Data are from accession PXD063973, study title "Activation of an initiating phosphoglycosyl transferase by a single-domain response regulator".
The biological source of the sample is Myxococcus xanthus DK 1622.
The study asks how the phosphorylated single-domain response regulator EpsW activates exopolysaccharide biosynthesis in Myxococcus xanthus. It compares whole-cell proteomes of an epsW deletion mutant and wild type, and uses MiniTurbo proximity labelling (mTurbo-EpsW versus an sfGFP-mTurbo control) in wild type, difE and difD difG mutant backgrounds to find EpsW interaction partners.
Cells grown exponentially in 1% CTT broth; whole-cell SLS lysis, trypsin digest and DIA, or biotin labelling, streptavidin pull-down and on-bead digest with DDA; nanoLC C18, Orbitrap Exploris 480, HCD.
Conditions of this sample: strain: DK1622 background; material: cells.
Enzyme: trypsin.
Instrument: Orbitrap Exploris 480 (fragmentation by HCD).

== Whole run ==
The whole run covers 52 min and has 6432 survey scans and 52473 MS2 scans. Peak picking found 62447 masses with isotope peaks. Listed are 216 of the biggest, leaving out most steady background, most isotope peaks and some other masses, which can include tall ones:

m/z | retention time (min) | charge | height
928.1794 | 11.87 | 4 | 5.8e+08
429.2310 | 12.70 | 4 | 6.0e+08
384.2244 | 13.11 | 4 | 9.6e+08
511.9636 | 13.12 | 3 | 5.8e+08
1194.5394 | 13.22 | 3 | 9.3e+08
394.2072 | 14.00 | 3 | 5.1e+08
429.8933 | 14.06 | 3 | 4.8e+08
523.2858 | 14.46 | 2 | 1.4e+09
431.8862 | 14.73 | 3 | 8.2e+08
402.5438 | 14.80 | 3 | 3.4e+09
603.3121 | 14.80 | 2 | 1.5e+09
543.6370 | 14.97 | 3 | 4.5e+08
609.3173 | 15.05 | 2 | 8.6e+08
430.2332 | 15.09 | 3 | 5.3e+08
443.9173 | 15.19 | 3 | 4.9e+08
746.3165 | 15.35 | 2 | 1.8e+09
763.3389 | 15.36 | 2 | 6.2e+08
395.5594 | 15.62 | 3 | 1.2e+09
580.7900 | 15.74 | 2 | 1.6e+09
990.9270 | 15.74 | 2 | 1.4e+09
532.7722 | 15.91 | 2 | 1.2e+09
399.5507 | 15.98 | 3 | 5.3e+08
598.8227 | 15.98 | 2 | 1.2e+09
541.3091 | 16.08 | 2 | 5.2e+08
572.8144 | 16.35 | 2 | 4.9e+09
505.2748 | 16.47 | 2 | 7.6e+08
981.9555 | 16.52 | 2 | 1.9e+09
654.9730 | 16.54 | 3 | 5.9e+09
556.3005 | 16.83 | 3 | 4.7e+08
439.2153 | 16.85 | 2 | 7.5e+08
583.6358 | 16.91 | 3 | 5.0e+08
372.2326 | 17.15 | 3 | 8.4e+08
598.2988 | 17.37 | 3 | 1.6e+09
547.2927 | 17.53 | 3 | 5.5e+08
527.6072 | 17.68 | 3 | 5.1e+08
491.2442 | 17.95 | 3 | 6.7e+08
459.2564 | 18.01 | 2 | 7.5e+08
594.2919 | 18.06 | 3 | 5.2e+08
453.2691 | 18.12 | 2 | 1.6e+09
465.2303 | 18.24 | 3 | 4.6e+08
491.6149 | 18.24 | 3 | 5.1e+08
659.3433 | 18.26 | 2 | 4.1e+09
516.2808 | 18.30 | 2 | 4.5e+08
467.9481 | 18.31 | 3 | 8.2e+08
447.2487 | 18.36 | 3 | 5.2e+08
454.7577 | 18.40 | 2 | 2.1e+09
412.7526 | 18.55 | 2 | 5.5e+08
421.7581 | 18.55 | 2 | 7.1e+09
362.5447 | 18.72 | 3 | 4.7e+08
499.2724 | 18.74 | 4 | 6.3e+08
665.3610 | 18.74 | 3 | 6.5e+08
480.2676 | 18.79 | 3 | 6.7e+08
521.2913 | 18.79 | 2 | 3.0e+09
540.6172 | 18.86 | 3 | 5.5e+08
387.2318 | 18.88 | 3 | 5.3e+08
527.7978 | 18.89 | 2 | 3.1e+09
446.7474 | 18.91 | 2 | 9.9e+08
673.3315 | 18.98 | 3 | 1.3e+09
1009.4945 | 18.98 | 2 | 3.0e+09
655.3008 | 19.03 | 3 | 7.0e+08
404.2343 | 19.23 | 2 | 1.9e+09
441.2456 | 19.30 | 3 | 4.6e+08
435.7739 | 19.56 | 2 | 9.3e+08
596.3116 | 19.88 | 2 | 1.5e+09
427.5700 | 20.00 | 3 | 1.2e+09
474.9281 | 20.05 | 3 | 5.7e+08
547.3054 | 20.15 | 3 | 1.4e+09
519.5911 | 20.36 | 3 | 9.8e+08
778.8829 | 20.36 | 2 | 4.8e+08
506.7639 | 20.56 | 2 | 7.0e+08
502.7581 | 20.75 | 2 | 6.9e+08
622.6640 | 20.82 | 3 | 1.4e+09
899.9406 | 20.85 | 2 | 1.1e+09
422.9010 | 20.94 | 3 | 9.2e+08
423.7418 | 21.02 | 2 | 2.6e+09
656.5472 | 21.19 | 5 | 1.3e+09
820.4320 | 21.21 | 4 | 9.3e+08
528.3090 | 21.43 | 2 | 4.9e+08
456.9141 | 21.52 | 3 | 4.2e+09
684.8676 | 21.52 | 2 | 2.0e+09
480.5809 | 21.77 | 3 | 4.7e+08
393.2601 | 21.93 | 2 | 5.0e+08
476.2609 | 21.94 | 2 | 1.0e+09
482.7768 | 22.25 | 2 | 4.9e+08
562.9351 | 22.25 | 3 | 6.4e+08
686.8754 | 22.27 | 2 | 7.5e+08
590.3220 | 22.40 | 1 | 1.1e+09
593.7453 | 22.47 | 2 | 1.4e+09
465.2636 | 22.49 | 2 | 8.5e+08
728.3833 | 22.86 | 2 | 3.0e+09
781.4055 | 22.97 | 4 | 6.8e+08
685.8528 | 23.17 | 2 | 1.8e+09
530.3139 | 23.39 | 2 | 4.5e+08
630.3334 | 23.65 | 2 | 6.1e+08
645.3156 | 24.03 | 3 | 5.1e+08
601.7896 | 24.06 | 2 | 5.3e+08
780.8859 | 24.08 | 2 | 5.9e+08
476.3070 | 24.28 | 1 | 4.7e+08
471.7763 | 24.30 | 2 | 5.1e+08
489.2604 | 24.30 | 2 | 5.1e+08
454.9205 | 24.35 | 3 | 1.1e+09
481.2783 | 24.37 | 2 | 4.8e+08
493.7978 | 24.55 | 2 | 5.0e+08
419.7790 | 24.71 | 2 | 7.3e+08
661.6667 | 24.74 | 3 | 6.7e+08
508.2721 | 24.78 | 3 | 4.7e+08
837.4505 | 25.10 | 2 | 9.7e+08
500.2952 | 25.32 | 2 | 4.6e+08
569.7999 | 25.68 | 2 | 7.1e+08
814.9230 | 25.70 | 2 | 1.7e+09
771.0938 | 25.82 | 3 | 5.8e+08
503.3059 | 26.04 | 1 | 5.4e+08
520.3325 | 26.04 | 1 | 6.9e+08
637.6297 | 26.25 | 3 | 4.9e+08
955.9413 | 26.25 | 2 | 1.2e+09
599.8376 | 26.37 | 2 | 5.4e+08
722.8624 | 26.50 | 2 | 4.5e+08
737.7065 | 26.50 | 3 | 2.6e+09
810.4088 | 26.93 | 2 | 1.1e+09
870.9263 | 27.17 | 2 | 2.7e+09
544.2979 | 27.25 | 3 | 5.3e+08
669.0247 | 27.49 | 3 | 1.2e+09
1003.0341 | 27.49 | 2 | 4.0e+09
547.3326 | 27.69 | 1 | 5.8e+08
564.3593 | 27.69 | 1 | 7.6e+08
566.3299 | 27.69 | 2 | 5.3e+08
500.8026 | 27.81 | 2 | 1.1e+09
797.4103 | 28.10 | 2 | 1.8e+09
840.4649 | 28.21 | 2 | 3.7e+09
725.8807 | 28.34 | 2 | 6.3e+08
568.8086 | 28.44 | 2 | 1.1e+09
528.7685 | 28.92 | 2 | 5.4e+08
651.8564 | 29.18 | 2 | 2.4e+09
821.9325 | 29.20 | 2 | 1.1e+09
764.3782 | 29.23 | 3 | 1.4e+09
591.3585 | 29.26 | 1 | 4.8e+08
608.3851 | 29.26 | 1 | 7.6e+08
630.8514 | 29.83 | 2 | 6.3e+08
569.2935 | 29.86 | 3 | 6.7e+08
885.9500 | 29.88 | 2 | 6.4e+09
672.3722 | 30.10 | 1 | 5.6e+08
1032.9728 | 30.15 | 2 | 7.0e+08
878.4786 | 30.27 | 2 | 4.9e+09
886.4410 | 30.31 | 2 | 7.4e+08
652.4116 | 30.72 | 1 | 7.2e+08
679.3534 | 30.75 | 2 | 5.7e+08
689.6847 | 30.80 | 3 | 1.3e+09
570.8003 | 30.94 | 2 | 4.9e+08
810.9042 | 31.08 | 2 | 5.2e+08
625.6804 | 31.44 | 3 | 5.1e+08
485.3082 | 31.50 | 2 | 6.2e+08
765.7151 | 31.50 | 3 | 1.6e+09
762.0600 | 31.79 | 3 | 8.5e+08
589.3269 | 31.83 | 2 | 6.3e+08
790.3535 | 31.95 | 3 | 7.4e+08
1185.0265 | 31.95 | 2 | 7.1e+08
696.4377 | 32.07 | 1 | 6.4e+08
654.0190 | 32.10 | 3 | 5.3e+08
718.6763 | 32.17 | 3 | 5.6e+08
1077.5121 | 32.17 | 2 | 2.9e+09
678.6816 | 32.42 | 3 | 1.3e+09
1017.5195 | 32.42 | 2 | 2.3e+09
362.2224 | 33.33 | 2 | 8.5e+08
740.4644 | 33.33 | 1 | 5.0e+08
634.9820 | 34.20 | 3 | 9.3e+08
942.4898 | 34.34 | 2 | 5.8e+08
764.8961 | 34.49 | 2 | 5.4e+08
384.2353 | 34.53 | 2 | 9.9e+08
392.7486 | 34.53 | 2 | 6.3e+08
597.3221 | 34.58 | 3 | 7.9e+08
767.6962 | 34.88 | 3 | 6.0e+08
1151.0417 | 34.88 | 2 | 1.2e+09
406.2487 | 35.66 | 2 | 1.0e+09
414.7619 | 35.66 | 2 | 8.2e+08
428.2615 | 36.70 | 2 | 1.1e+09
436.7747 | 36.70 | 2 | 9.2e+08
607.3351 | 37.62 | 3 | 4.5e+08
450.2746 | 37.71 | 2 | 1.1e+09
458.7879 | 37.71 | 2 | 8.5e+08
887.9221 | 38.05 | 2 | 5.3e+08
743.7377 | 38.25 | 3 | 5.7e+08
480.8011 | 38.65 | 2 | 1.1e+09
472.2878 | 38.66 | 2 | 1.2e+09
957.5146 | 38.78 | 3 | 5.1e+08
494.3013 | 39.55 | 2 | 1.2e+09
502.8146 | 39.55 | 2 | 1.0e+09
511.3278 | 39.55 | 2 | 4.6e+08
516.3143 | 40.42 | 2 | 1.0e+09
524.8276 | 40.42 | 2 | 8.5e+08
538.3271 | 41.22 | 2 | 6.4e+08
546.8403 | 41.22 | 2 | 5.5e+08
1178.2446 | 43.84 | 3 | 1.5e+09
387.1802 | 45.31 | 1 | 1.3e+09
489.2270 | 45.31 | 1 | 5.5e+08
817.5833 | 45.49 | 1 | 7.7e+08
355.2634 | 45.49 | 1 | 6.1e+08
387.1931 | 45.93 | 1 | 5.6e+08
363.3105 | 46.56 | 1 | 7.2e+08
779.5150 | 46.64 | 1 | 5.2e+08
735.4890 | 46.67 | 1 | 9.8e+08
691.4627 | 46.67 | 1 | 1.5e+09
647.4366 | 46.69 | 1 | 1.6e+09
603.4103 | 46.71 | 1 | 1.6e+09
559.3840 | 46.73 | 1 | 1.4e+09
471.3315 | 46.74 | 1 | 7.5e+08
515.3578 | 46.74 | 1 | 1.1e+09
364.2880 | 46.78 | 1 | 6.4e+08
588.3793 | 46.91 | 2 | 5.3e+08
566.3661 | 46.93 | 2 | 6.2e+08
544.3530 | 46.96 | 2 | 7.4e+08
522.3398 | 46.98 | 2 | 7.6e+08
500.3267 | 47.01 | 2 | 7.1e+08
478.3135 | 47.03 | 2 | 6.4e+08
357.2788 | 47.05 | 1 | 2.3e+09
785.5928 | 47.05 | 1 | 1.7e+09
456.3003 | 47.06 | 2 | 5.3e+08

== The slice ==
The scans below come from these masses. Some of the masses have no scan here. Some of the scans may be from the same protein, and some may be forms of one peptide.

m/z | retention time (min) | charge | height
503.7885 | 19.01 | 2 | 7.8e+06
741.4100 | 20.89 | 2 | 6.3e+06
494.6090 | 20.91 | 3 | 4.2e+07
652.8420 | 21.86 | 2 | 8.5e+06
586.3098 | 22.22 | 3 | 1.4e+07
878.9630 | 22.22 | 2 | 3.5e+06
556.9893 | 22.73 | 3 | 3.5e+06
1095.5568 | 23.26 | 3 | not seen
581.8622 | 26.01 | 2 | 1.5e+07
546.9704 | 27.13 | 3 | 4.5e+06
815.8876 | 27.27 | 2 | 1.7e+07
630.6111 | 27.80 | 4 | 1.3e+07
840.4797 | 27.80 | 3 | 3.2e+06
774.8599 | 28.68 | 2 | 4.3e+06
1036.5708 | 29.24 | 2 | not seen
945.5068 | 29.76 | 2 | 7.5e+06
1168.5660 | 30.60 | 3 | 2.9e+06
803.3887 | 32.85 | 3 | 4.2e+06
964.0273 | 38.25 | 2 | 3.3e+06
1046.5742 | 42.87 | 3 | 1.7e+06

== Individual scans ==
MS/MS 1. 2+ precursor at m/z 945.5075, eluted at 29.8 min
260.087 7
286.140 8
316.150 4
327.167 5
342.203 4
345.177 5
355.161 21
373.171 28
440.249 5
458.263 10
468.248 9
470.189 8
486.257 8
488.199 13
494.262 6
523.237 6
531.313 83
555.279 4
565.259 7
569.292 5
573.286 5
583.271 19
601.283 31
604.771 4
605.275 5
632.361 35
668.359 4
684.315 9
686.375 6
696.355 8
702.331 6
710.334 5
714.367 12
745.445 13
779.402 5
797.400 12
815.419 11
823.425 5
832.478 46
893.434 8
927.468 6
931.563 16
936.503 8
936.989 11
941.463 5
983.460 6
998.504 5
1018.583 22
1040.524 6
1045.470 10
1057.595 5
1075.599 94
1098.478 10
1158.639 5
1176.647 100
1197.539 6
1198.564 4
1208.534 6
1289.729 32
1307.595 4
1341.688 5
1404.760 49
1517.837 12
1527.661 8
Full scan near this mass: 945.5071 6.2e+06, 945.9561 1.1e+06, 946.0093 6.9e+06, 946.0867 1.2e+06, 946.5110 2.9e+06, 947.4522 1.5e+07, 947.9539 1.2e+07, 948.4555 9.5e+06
Candidate: LDGSLDLTGSVSLTPSTVK (confidence 0.99)
Assignments:
internal-DGS 260.087
b3 286.140
internal-SLD 316.150
internal-LDL 342.203
a4 345.177
b4-H2O 355.161
b4 373.171
a5 458.263
b5-H2O 468.248
b5 486.257
y5 531.313
a6 573.286
b6-H2O 583.271
b6 601.283
y6 632.361
a7 686.375
b7-H2O 696.355
b7 714.367
y7 745.445
b8-H2O 797.400
b8 815.419
y8 832.478
prec-H2O++ 936.503
prec-NH3++ 936.989
b10-H2O 941.463
y10 1018.583
b11-H2O 1040.524
y11-H2O 1057.595
y11 1075.599
y12-H2O 1158.639
y12 1176.647
y13 1289.729
b14-H2O 1341.688
y14 1404.760
y15 1517.837
Looks chimeric with: LYGHSSASGANYVSNEVDC(+57.02)LTDFEAK (3+, m/z 945.42): y4 494.262, y6 710.334, y7 823.425, b11 1045.470, y9 1098.478, y10 1197.539, b12 1208.534, b13 1307.595, y13 1527.661

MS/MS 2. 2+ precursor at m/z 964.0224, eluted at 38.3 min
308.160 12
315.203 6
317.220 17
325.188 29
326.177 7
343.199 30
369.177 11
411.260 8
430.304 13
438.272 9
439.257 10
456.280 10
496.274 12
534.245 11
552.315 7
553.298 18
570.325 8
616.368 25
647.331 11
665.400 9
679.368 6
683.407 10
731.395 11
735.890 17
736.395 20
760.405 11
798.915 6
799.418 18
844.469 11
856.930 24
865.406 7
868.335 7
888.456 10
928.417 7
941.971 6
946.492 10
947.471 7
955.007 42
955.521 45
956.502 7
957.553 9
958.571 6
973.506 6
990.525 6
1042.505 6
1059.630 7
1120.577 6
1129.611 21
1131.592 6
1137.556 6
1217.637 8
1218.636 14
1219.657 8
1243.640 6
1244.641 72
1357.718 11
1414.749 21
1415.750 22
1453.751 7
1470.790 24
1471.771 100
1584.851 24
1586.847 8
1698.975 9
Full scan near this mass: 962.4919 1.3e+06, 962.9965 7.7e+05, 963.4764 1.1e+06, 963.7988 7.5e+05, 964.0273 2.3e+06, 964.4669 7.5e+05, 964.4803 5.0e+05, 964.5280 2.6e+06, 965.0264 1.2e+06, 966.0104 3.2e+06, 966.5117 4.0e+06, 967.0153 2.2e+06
Candidate: QTLLGGIN(+0.98)GDLLDGELLGK (confidence 0.99)
Assignments:
a3 315.203
y3 317.220
b3-H2O 325.188
b3-NH3 326.177
b3 343.199
y4 430.304
b4-H2O 438.272
b4-NH3 439.257
b4 456.280
b5-NH3 496.274
b6-H2O 552.315
b6-NH3 553.298
b6 570.325
y6 616.368
b7-H2O 665.400
y13++ 679.368
b7 683.407
y7 731.395
y15++ 736.395
y8 844.469
prec-H2O++ 955.007
prec-NH3++ 955.521
y9 957.553
y11 1129.611
y12 1244.641
y13 1357.718
y14 1414.749
y14 iso1 1415.750
y15-H2O 1453.751
y15 1471.771
y16 1584.851

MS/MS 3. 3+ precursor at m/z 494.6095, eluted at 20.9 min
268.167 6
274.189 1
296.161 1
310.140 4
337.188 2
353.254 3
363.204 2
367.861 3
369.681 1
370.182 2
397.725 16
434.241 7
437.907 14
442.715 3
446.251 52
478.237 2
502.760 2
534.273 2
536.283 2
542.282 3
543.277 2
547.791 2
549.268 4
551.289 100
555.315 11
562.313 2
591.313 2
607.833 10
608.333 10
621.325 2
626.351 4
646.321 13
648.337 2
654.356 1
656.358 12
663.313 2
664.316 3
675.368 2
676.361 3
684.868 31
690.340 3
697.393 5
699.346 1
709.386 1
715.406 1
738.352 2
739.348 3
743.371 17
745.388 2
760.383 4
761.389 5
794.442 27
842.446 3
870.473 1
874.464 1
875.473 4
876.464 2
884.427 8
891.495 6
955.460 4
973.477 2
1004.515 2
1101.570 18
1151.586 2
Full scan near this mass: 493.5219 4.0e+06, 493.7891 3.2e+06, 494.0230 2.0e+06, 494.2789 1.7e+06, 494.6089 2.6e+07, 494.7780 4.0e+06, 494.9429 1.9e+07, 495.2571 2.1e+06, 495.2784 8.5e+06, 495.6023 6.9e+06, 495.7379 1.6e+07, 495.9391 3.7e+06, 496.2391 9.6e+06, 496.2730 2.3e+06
Candidate: LGPLPEQRPFEAK (confidence 0.99)
Assignments:
b3 268.167
y5++ 296.161
y11+++ 437.907
b8++ 446.251
y8++ 502.760
y9-H2O++ 542.282
y9++ 551.289
y5 591.313
y10++ 607.833
y10++ iso1 608.333
y11++ 656.358
y12-NH3++ 676.361
y12++ 684.868
y7 875.473
b8 891.495
y8 1004.515
y9 1101.570

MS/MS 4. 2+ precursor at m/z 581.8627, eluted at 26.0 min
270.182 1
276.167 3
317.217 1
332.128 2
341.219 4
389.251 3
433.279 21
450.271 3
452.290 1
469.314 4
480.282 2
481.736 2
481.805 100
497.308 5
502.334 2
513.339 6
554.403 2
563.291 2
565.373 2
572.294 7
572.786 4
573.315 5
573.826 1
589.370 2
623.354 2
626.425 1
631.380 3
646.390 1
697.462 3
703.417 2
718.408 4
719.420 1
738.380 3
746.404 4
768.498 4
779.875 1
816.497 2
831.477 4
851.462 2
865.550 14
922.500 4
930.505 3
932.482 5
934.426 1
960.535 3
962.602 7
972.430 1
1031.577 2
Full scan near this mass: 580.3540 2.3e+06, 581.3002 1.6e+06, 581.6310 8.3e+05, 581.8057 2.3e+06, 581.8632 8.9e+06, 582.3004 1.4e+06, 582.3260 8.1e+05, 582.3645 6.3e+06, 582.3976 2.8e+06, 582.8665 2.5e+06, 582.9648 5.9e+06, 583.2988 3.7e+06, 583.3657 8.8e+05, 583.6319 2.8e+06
Candidate: VTPPAAIPVGLK (confidence 0.99)
Assignments:
a3 270.182
y3 317.217
y9++ 433.279
internal-PPAAI 450.271
y10++ 481.805
y5 513.339
y6 626.425
y7 697.462
y8 768.498
y9 865.550
y10 962.602
Looks chimeric with: MAELETVLTR (2+, m/z 581.81): y2 276.167, b3 332.128, y3 389.251, y5 589.370, y6 718.408, y8 960.535, y9 1031.577

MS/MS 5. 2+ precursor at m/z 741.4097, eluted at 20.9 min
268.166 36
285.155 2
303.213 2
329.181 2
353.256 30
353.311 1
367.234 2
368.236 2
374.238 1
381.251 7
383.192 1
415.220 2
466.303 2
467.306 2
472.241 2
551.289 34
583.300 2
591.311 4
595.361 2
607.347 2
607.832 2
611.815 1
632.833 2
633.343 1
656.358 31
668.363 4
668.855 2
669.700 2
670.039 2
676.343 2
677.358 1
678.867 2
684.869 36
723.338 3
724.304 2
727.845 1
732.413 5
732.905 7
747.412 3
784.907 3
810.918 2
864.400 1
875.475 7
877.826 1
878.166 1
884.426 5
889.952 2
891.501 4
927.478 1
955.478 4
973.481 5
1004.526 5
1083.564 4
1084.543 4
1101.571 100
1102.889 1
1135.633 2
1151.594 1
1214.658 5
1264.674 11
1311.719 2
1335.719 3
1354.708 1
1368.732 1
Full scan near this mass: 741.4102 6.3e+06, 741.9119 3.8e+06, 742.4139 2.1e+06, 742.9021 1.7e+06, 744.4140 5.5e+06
The same neutral mass as scan 3, at another charge and at about the same time. Shared peaks include that scan's y5, y7, y8, y9, y9++, y10++, y11++ and y12++.
Candidate: LGPLPEQRPFEAK (confidence 0.99)
Assignments:
b3 268.166
y3-H2O 329.181
a4 353.256
b4 381.251
y9++ 551.289
y5 591.311
b6 607.347
y10++ 607.832
b11++ 632.833
y11++ 656.358
b12++ 668.363
y12++ 684.869
prec-H2O++ 732.413
prec-NH3++ 732.905
y6 747.412
y7 875.475
b8 891.501
y8 1004.526
y9-H2O 1083.564
y9-NH3 1084.543
y9 1101.571
b10 1135.633
y10 1214.658
b11 1264.674
y11 1311.719
b12 1335.719
y12 1368.732

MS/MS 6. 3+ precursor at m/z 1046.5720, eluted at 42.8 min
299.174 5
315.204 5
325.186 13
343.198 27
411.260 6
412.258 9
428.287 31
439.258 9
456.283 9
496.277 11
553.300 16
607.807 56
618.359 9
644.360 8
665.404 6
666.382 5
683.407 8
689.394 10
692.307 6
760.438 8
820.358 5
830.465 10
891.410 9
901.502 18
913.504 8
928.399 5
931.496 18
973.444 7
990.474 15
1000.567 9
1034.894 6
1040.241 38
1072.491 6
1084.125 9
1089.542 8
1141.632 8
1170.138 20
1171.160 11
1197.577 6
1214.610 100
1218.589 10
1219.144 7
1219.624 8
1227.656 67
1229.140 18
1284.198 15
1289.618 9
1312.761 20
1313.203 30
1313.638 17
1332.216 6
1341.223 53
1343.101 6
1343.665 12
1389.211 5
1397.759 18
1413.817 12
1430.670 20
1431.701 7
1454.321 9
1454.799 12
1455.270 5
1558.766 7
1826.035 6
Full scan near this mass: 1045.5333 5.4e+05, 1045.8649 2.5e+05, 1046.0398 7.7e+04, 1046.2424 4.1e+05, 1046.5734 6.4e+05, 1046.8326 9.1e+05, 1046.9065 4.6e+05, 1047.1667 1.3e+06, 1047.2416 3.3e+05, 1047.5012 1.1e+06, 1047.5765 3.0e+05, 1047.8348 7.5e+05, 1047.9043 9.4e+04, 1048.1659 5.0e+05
Candidate: QTLLGGIN(+0.98)GDLLDGELLGKDLVASVSEPLAK via the M+1 peak (confidence 0.90)
Assignments:
a3 315.204
b3-H2O 325.186
b3 343.198
y4-NH3 411.260
y4 428.287
b4-NH3 439.258
b4 456.283
b5-NH3 496.277
b6-NH3 553.300
y6 644.360
b7-H2O 665.404
b7-NH3 666.382
b7 683.407
y8 830.465
y9 901.502
y10 1000.567
prec-H2O+++ 1040.241
y21++ 1084.125
y22++ 1141.632
y23++ 1170.138
y24-NH3++ 1219.144
y24++ 1227.656
y25++ 1284.198
y27-H2O++ 1332.216
y27++ 1341.223
y28++ 1397.759
y14 1413.817
y29++ 1454.321
y18 1826.035

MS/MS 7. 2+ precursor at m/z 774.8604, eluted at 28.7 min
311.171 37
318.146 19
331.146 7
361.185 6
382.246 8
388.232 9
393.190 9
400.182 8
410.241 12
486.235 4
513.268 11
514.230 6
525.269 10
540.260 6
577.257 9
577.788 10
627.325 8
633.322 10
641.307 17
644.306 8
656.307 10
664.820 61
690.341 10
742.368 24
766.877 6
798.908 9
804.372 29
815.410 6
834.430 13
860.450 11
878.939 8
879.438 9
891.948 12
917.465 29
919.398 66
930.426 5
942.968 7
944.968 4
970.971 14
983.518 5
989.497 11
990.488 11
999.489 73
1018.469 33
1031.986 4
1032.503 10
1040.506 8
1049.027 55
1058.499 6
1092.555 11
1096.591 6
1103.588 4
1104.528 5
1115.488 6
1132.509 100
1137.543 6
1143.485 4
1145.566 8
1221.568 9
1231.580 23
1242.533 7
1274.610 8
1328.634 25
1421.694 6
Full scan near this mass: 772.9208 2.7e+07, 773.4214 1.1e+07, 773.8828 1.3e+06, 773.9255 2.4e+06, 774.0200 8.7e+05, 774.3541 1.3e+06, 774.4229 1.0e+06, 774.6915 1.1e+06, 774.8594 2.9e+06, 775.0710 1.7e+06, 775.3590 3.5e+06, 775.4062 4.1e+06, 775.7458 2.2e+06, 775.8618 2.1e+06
Candidate: GYPVNVDYTFSMR (confidence 0.99)
Assignments:
internal-PVN 311.171
b3 318.146
y3 393.190
internal-PVNV 410.241
b5-NH3 514.230
internal-PVNVD 525.269
y4 540.260
y5 641.307
y11-NH3++ 656.307
y11++ 664.820
y6 804.372
y7 919.398
y8 1018.469
y9-NH3 1115.488
y9 1132.509
y10 1231.580
y11 1328.634

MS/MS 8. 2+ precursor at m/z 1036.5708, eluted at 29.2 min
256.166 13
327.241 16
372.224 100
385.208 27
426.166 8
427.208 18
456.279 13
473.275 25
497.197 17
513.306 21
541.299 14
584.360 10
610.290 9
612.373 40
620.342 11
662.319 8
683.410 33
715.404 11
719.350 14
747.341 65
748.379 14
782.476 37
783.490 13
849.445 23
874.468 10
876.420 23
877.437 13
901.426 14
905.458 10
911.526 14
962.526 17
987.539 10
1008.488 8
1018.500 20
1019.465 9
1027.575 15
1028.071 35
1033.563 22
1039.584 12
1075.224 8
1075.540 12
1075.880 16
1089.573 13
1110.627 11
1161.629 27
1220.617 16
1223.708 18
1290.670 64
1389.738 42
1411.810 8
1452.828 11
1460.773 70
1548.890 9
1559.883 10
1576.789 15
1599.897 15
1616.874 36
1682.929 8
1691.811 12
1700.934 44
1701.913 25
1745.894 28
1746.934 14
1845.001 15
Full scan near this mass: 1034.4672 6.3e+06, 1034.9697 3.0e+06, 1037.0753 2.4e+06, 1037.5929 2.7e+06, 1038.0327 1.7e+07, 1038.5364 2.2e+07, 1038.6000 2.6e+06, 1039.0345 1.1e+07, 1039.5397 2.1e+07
Candidate: VKVEGVAVEQALTQFTPQK (confidence 0.99)
Assignments:
b3 327.241
y3 372.224
internal-VEGV 385.208
b4 456.279
y4 473.275
b5 513.306
b6 612.373
y5 620.342
b7 683.410
b8 782.476
y7 849.445
b9 911.526
y8 962.526
prec-H2O++ 1027.575
prec-NH3++ 1028.071
y9 1033.563
b10 1039.584
b11 1110.627
y10 1161.629
b12 1223.708
y11 1290.670
y12 1389.738
b14 1452.828
y13 1460.773
b15 1599.897
y15 1616.874
b16-H2O 1682.929
b16 1700.934
y16 1745.894
y17 1845.001

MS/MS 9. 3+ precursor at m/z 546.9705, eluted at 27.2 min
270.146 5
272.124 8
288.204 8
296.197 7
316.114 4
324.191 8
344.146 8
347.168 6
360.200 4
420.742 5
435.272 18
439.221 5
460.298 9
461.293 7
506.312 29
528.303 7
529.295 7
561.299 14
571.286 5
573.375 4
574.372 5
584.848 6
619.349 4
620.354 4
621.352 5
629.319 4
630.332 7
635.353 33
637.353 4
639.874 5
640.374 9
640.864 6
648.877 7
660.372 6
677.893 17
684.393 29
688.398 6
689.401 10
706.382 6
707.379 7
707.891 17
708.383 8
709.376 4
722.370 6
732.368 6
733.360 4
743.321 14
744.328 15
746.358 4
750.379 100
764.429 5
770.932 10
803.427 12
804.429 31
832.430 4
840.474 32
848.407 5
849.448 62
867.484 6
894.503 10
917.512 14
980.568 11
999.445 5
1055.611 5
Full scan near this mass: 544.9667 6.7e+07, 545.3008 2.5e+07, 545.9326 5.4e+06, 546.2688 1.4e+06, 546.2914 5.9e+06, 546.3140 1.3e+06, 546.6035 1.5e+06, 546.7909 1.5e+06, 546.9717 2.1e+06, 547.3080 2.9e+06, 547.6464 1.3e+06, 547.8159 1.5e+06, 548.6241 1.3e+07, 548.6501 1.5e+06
Candidate: DGVAQLSKPLTWARP (confidence 0.99)
Assignments:
b3 272.124
y7++ 420.742
y9++ 528.303
y4 529.295
y10++ 584.848
y5 630.332
y11-H2O++ 639.874
y11-NH3++ 640.374
y11++ 648.877
y12++ 684.393
y7 840.474
y9 1055.611

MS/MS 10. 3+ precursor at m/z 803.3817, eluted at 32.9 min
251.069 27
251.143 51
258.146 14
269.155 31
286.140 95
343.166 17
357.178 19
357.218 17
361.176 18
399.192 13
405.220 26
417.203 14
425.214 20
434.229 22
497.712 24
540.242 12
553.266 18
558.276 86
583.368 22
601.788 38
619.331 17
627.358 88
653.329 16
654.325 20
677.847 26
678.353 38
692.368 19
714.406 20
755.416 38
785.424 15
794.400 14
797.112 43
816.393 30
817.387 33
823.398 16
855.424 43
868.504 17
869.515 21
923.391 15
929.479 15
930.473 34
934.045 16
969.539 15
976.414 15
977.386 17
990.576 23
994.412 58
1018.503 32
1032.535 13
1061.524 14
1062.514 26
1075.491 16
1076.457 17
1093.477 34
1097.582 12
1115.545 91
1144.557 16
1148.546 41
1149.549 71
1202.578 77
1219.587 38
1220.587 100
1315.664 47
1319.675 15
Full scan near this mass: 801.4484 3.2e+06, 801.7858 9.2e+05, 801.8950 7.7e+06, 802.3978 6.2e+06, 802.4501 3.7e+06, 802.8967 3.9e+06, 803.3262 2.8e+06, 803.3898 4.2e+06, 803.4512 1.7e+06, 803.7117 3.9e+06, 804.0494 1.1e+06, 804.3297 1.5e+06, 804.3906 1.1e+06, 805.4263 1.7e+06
Candidate: no peptide assigned
Seems to contain ions of: VDAVASMLYLDYSR (2+, m/z 801.90): b3 286.140, y3 425.214, y4 540.242, y5 653.329, y6 816.393, y7 929.479

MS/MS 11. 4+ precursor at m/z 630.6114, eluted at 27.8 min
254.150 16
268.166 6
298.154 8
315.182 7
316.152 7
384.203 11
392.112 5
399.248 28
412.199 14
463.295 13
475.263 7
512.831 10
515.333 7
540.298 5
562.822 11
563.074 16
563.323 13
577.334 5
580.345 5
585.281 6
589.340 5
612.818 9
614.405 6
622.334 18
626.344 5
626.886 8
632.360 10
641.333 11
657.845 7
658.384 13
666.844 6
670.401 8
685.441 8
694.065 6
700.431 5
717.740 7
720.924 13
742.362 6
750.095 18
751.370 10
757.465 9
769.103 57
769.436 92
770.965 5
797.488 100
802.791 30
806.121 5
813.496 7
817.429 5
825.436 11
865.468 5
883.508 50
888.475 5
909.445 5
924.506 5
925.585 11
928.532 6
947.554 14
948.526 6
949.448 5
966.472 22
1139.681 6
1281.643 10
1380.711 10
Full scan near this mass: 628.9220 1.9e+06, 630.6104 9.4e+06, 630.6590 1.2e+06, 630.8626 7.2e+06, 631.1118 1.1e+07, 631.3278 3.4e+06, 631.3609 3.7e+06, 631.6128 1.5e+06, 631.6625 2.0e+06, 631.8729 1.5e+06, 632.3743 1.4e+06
Candidate: LTGPAWKPEVTSLDVKPAVAQIAK (confidence 0.99)
Assignments:
b3-H2O 254.150
internal-PAV 268.166
internal-WK 315.182
y8++ 399.248
internal-GPAW 412.199
y9++ 463.295
y10++ 512.831
b10++ 540.298
y21++++ 562.822
y21++++ iso1 563.074
y21++++ iso2 563.323
internal-PAVAQI 580.345
y17+++ 589.340
y12++ 626.886
y13++ 670.401
y19+++ 694.065
y7 700.431
y20+++ 717.740
y14++ 720.924
y21+++ 750.095
y22+++ 769.103
y22+++ iso1 769.436
y8 797.488
y23+++ 802.791
y17++ 883.508
y9 925.585
y18++ 947.554
y11 1139.681
Looks chimeric with: VTDIEPGLVGGTEFSNVR (3+, m/z 630.66): b3 316.152, y4 475.263, y5 622.334, y6 751.370, b8 825.436, y8 909.445, b9 924.506

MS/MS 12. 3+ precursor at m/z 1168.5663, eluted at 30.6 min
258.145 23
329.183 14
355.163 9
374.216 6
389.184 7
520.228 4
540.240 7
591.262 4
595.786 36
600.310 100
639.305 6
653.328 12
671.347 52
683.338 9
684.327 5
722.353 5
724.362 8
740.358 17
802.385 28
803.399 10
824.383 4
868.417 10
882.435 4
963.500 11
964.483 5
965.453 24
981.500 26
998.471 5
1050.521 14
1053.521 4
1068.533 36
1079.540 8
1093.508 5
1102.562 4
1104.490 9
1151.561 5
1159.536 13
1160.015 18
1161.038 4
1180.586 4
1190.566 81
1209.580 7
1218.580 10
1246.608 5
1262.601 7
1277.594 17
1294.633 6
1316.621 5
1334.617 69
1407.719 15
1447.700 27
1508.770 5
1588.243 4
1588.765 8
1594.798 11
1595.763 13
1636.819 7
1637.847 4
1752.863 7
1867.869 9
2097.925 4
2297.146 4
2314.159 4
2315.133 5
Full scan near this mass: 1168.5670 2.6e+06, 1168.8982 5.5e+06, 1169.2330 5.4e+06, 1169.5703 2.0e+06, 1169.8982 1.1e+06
Candidate: SVAAPQEGQLSPEITQN(+0.98)GTFLGSPQYMAPEQAR (confidence 0.85)
Assignments:
b3 258.145
b4 329.183
internal-PQE 355.163
y3 374.216
internal-PQY 389.184
internal-PQEGQ 540.240
internal-PQYMA 591.262
y10++ 595.786
y5 600.310
y11++ 639.305
internal-PQEGQL 653.328
y6 671.347
b7 683.338
b8-H2O 722.353
y13++ 724.362
b8 740.358
y7 802.385
b9 868.417
b10-H2O 963.500
b10-NH3 964.483
y8 965.453
b10 981.500
y18++ 998.471
b11-H2O 1050.521
b11 1068.533
y9 1093.508
y21-H2O++ 1161.038
y10 1190.566
y22-H2O++ 1209.580
y22++ 1218.580
y11 1277.594
b13 1294.633
y12-H2O 1316.621
y12 1334.617
b14 1407.719
y13 1447.700
b15 1508.770
y29++ 1588.243
b16 1636.819
y17 1867.869

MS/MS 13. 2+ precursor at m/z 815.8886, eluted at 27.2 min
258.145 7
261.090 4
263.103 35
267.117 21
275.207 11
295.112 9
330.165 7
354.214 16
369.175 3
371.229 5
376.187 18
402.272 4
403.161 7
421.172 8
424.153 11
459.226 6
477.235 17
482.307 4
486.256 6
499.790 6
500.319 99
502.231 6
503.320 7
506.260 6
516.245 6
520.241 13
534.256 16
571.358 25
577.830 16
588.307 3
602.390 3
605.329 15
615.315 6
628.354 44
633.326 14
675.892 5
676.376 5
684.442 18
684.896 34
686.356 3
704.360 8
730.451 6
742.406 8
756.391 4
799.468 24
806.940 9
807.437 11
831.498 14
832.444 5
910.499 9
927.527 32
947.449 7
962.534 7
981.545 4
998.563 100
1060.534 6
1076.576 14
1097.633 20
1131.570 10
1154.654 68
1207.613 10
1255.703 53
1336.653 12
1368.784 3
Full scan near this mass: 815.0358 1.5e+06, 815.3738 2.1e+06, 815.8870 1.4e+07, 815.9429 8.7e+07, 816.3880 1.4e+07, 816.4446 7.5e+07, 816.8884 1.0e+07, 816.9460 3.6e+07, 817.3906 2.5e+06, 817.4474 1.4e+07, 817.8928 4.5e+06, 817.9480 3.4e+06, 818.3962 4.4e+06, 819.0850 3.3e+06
Candidate: YMEMNMTQVTGVVK (confidence 0.90)
Assignments:
a2 267.117
b2 295.112
y4 402.272
b3 424.153
y5 503.320
y6 602.390
y7 730.451
y8 831.498
y9 962.534
y10 1076.576
y11 1207.613
y12 1336.653
Looks chimeric with: FDITGVAQDLAPQKK (2+, m/z 815.95): b2 263.103, y2 275.207, b3 376.187, b4 477.235, y4 500.319, b5 534.256, y5 571.358, b6 633.326, y6 684.442, b7 704.360, y7 799.468, y8 927.527, b9 947.449, y9 998.563, b10 1060.534, y10 1097.633, b11 1131.570, y11 1154.654, y12 1255.703, y13 1368.784

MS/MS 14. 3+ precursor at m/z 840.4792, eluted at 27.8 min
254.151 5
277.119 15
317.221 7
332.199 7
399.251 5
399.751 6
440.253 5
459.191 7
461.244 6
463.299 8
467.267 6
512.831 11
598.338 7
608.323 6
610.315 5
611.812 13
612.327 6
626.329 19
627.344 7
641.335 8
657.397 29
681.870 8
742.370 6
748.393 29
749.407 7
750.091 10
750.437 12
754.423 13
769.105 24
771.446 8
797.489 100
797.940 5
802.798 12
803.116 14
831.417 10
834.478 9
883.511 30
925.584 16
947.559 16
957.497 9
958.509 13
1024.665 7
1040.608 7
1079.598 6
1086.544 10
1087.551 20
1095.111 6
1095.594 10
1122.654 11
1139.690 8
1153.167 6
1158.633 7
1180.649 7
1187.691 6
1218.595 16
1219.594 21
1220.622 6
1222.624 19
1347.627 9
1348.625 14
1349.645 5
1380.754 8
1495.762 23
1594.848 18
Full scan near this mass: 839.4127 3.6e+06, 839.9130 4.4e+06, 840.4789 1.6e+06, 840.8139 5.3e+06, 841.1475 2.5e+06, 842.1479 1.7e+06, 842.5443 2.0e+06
The same neutral mass as scan 11, in a different charge state and at about the same time. Recurring here: scan 11's y8++, y9, y9++, y10++, y11, y17++, y18++ and y22+++.
Candidate: LTGPAWKPEVTSLDVKPAVAQIAK (confidence 0.90)
Assignments:
b3-H2O 254.151
y8++ 399.251
b5 440.253
y9++ 463.299
internal-PAVAQ 467.267
y10++ 512.831
a6 598.338
b6-H2O 608.323
b6 626.329
b13-H2O++ 681.870
b14++ 748.393
b7 754.423
y22+++ 769.105
y8 797.489
b15++ 797.940
prec-H2O+++ 834.478
y17++ 883.511
y9 925.584
y18++ 947.559
y10 1024.665
y19++ 1040.608
b10 1079.598
b21++ 1095.111
y11-NH3 1122.654
y11 1139.690
y22++ 1153.167
b11 1180.649
b13 1380.754
b14 1495.762
b15 1594.848
Looks chimeric with: ALFEMEDANPGSVVAK (2+, m/z 839.41): y3 317.221, b3 332.199, b4 461.244, y7 657.397, y11 1086.544

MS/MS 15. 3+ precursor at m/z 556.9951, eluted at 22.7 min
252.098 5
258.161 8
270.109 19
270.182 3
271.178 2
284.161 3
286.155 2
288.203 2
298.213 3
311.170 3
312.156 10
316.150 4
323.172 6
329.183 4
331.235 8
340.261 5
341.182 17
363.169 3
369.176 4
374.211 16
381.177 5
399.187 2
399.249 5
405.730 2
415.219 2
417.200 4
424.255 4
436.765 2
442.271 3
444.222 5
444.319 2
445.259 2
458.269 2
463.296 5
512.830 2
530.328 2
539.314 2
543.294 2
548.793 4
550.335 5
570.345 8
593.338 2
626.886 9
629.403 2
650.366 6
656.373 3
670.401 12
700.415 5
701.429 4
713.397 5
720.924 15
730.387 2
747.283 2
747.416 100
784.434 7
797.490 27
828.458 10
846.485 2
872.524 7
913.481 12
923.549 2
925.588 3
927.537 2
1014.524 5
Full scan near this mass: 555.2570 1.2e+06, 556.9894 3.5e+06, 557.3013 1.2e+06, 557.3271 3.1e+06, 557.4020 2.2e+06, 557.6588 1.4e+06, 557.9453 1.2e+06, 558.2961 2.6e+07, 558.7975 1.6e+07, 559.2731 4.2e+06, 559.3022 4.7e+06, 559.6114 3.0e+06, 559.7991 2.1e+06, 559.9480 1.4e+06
Compared with scan 14, the neutral mass is about 850.45 Da lighter. Shared peaks include scan 14's y8, y8++, y9, y9++ and y10++.
Candidate: EVTSLDVKPAVAQIAK (confidence 0.90)
Assignments:
b3-H2O 312.156
internal-SLD 316.150
y3 331.235
b4-H2O 399.187
y8++ 399.249
internal-SLDV 415.219
b4 417.200
y4-NH3 442.271
y9++ 463.296
y10++ 512.830
y5 530.328
y11++ 570.345
y12++ 626.886
y6 629.403
y13++ 670.401
y14++ 720.924
y8 797.490
y9 925.588

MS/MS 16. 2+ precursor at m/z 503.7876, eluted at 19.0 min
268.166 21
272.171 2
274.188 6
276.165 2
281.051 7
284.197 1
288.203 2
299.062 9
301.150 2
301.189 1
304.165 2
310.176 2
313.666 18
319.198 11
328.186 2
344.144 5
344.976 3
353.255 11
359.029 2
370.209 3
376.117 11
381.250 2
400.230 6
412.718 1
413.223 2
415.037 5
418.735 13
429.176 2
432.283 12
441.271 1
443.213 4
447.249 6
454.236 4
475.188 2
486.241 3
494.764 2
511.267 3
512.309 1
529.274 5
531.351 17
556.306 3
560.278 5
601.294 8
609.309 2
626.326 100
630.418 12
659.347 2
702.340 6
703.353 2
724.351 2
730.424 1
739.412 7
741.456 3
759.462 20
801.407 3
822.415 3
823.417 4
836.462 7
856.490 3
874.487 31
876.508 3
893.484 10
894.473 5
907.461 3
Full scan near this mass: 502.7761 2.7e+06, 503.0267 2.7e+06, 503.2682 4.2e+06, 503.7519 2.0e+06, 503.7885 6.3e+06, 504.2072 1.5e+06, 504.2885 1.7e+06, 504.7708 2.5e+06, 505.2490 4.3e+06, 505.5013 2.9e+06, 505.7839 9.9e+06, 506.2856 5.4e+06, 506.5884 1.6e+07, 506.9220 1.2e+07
Compared with scan 5, this peptide measures about 475.24 Da lighter. The peaks in common include scan 5's b3 and b4. Shifted by that mass, divided by the ion's charge: scan 5's y6 to 272.171 (y2 here), y7 to 400.230 (y3 here), y8 to 529.274 (y4 here), y9 to 626.326 (y5 here), y9++ to 313.666 (y5++ here).
Candidate: LGPLPEQRP (confidence 0.99)
Assignments:
b3 268.166
y2 272.171
y5++ 313.666
a4 353.255
y6++ 370.209
b4 381.250
y3 400.230
y7++ 418.735
y8++ 447.249
y4-H2O 511.267
y4 529.274
y5 626.326
y6 739.412
y7 836.462
y8 893.484

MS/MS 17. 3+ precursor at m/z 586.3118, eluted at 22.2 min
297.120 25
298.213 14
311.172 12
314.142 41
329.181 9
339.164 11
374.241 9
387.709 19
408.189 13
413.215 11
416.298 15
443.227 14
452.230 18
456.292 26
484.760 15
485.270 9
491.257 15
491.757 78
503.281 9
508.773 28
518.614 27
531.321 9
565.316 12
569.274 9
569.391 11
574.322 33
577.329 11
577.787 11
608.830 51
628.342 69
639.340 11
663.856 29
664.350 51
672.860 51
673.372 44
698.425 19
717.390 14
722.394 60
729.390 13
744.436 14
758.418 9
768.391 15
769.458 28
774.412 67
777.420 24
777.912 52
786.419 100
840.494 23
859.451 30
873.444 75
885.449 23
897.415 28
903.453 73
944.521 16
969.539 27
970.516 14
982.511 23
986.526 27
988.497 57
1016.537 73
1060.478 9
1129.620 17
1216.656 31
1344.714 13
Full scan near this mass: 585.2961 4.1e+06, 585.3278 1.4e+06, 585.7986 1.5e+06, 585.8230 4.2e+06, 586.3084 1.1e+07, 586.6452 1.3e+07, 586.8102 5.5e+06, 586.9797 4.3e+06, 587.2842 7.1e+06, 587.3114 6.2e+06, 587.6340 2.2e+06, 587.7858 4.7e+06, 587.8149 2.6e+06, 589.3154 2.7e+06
Candidate: GQQVQSIIEGGEDKLR (confidence 0.99)
Assignments:
b3-NH3 297.120
internal-QSI-H2O 311.172
internal-QSI 329.181
y7++ 387.709
b4 413.215
y3 416.298
y8-H2O++ 443.227
y8++ 452.230
y9++ 508.773
y4 531.321
y10++ 565.316
y11++ 608.830
y12-H2O++ 663.856
y12-NH3++ 664.350
y12++ 672.860
y6 717.390
y13++ 722.394
y7 774.412
y14-H2O++ 777.420
y14-NH3++ 777.912
y14++ 786.419
y8-H2O 885.449
y8 903.453
y9 1016.537
y10 1129.620
y11 1216.656
y12 1344.714

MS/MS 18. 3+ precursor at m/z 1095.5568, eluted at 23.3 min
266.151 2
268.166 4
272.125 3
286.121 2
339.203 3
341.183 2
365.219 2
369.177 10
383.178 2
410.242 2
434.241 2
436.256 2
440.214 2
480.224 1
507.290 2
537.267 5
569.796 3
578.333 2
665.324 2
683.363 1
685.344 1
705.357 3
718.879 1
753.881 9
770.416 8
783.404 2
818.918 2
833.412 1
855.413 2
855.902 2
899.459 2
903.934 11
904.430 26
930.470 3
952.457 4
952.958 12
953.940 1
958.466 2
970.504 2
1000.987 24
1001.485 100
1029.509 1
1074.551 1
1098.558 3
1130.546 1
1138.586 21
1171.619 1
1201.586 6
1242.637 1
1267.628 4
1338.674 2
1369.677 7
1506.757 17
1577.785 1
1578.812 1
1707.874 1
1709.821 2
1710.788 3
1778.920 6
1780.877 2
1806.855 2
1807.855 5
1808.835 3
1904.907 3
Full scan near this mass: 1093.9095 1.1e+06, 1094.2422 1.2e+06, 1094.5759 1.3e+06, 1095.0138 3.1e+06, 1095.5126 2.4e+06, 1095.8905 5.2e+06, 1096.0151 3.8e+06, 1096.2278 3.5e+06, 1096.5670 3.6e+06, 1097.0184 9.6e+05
Candidate: EAAPPAPAPQAEAPAPVAAAPAAEPAAEPAAAANAGK (confidence 0.90)
Assignments:
y6++ 266.151
internal-APV 268.166
b3 272.125
internal-APVA 339.203
a4 341.183
internal-PAPV 365.219
b4 369.177
internal-PVAAA 410.242
internal-PPAPA 434.241
internal-PAPVA 436.256
internal-PAPVAA 507.290
b6 537.267
y13++ 569.796
b8 705.357
y17++ 753.881
y9 770.416
y10 899.459
b10 930.470
y11 970.504
b12 1130.546
y13 1138.586
b13 1201.586
y14 1267.628
y15 1338.674
b15 1369.677
y17 1506.757
y18 1577.785
b19 1707.874
b20 1778.920
Looks chimeric with: GMPPPPPLDEEAPEAESAQAR (2+, m/z 1095.01): b3 286.121, b4 383.178, y9 958.466, y17 1806.855

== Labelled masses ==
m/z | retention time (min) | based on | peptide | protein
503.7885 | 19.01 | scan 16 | LGPLPEQRP | AsmA family protein (Q1DFV8)
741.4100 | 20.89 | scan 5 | LGPLPEQRPFEAK | AsmA family protein (Q1DFV8)
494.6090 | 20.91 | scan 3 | LGPLPEQRPFEAK | AsmA family protein (Q1DFV8)
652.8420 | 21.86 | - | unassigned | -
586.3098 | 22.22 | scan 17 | GQQVQSIIEGGEDKLR | AsmA family protein (Q1DFV8)
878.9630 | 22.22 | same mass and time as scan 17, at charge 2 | GQQVQSIIEGGEDKLR | AsmA family protein (Q1DFV8)
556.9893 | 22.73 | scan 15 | EVTSLDVKPAVAQIAK | AsmA family protein (Q1DFV8)
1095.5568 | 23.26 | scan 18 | EAAPPAPAPQAEAPAPVAAAPAAEPAAEPAAAANAGK | non-specific serine/threonine protein kinase (Q1D8X6)
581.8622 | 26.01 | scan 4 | VTPPAAIPVGLK | AsmA family protein (Q1DFV8)
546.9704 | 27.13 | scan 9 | DGVAQLSKPLTWARP | AsmA family protein (Q1DFV8)
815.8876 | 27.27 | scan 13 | YMEMNMTQVTGVVK | AsmA family protein (Q1DFV8)
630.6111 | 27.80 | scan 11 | LTGPAWKPEVTSLDVKPAVAQIAK | AsmA family protein (Q1DFV8)
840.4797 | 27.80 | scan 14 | LTGPAWKPEVTSLDVKPAVAQIAK | AsmA family protein (Q1DFV8)
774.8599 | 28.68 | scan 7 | GYPVNVDYTFSMR | non-specific serine/threonine protein kinase (Q1D8X6)
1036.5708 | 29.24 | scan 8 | VKVEGVAVEQALTQFTPQK | AsmA family protein (Q1DFV8)
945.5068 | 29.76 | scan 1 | LDGSLDLTGSVSLTPSTVK | AsmA family protein (Q1DFV8)
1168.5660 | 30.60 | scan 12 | SVAAPQEGQLSPEITQN(+0.98)GTFLGSPQYMAPEQAR | non-specific serine/threonine protein kinase (Q1D8X6)
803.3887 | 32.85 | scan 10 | unassigned | -
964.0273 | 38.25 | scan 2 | QTLLGGIN(+0.98)GDLLDGELLGK | AsmA family protein (Q1DFV8)
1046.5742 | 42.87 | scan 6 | QTLLGGIN(+0.98)GDLLDGELLGKDLVASVSEPLAK via the M+1 peak | AsmA family protein (Q1DFV8)

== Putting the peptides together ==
- Scans 1, 2, 3, 4, 5, 6, 8, 9, 11, 13, 14, 15, 16 and 17: 12 peptides of AsmA family protein (MXAN_0182, Q1DFV8). These scans cover residues 584-597, 626-657, 681-711, 740-754, 766-784, 791-826 and 842-857 of its 900 residues.
- Scans 7, 12 and 18: 3 peptides of non-specific serine/threonine protein kinase (MXAN_2680, Q1D8X6). These scans cover residues 182-214, 390-426 and 667-679 of its 685 residues.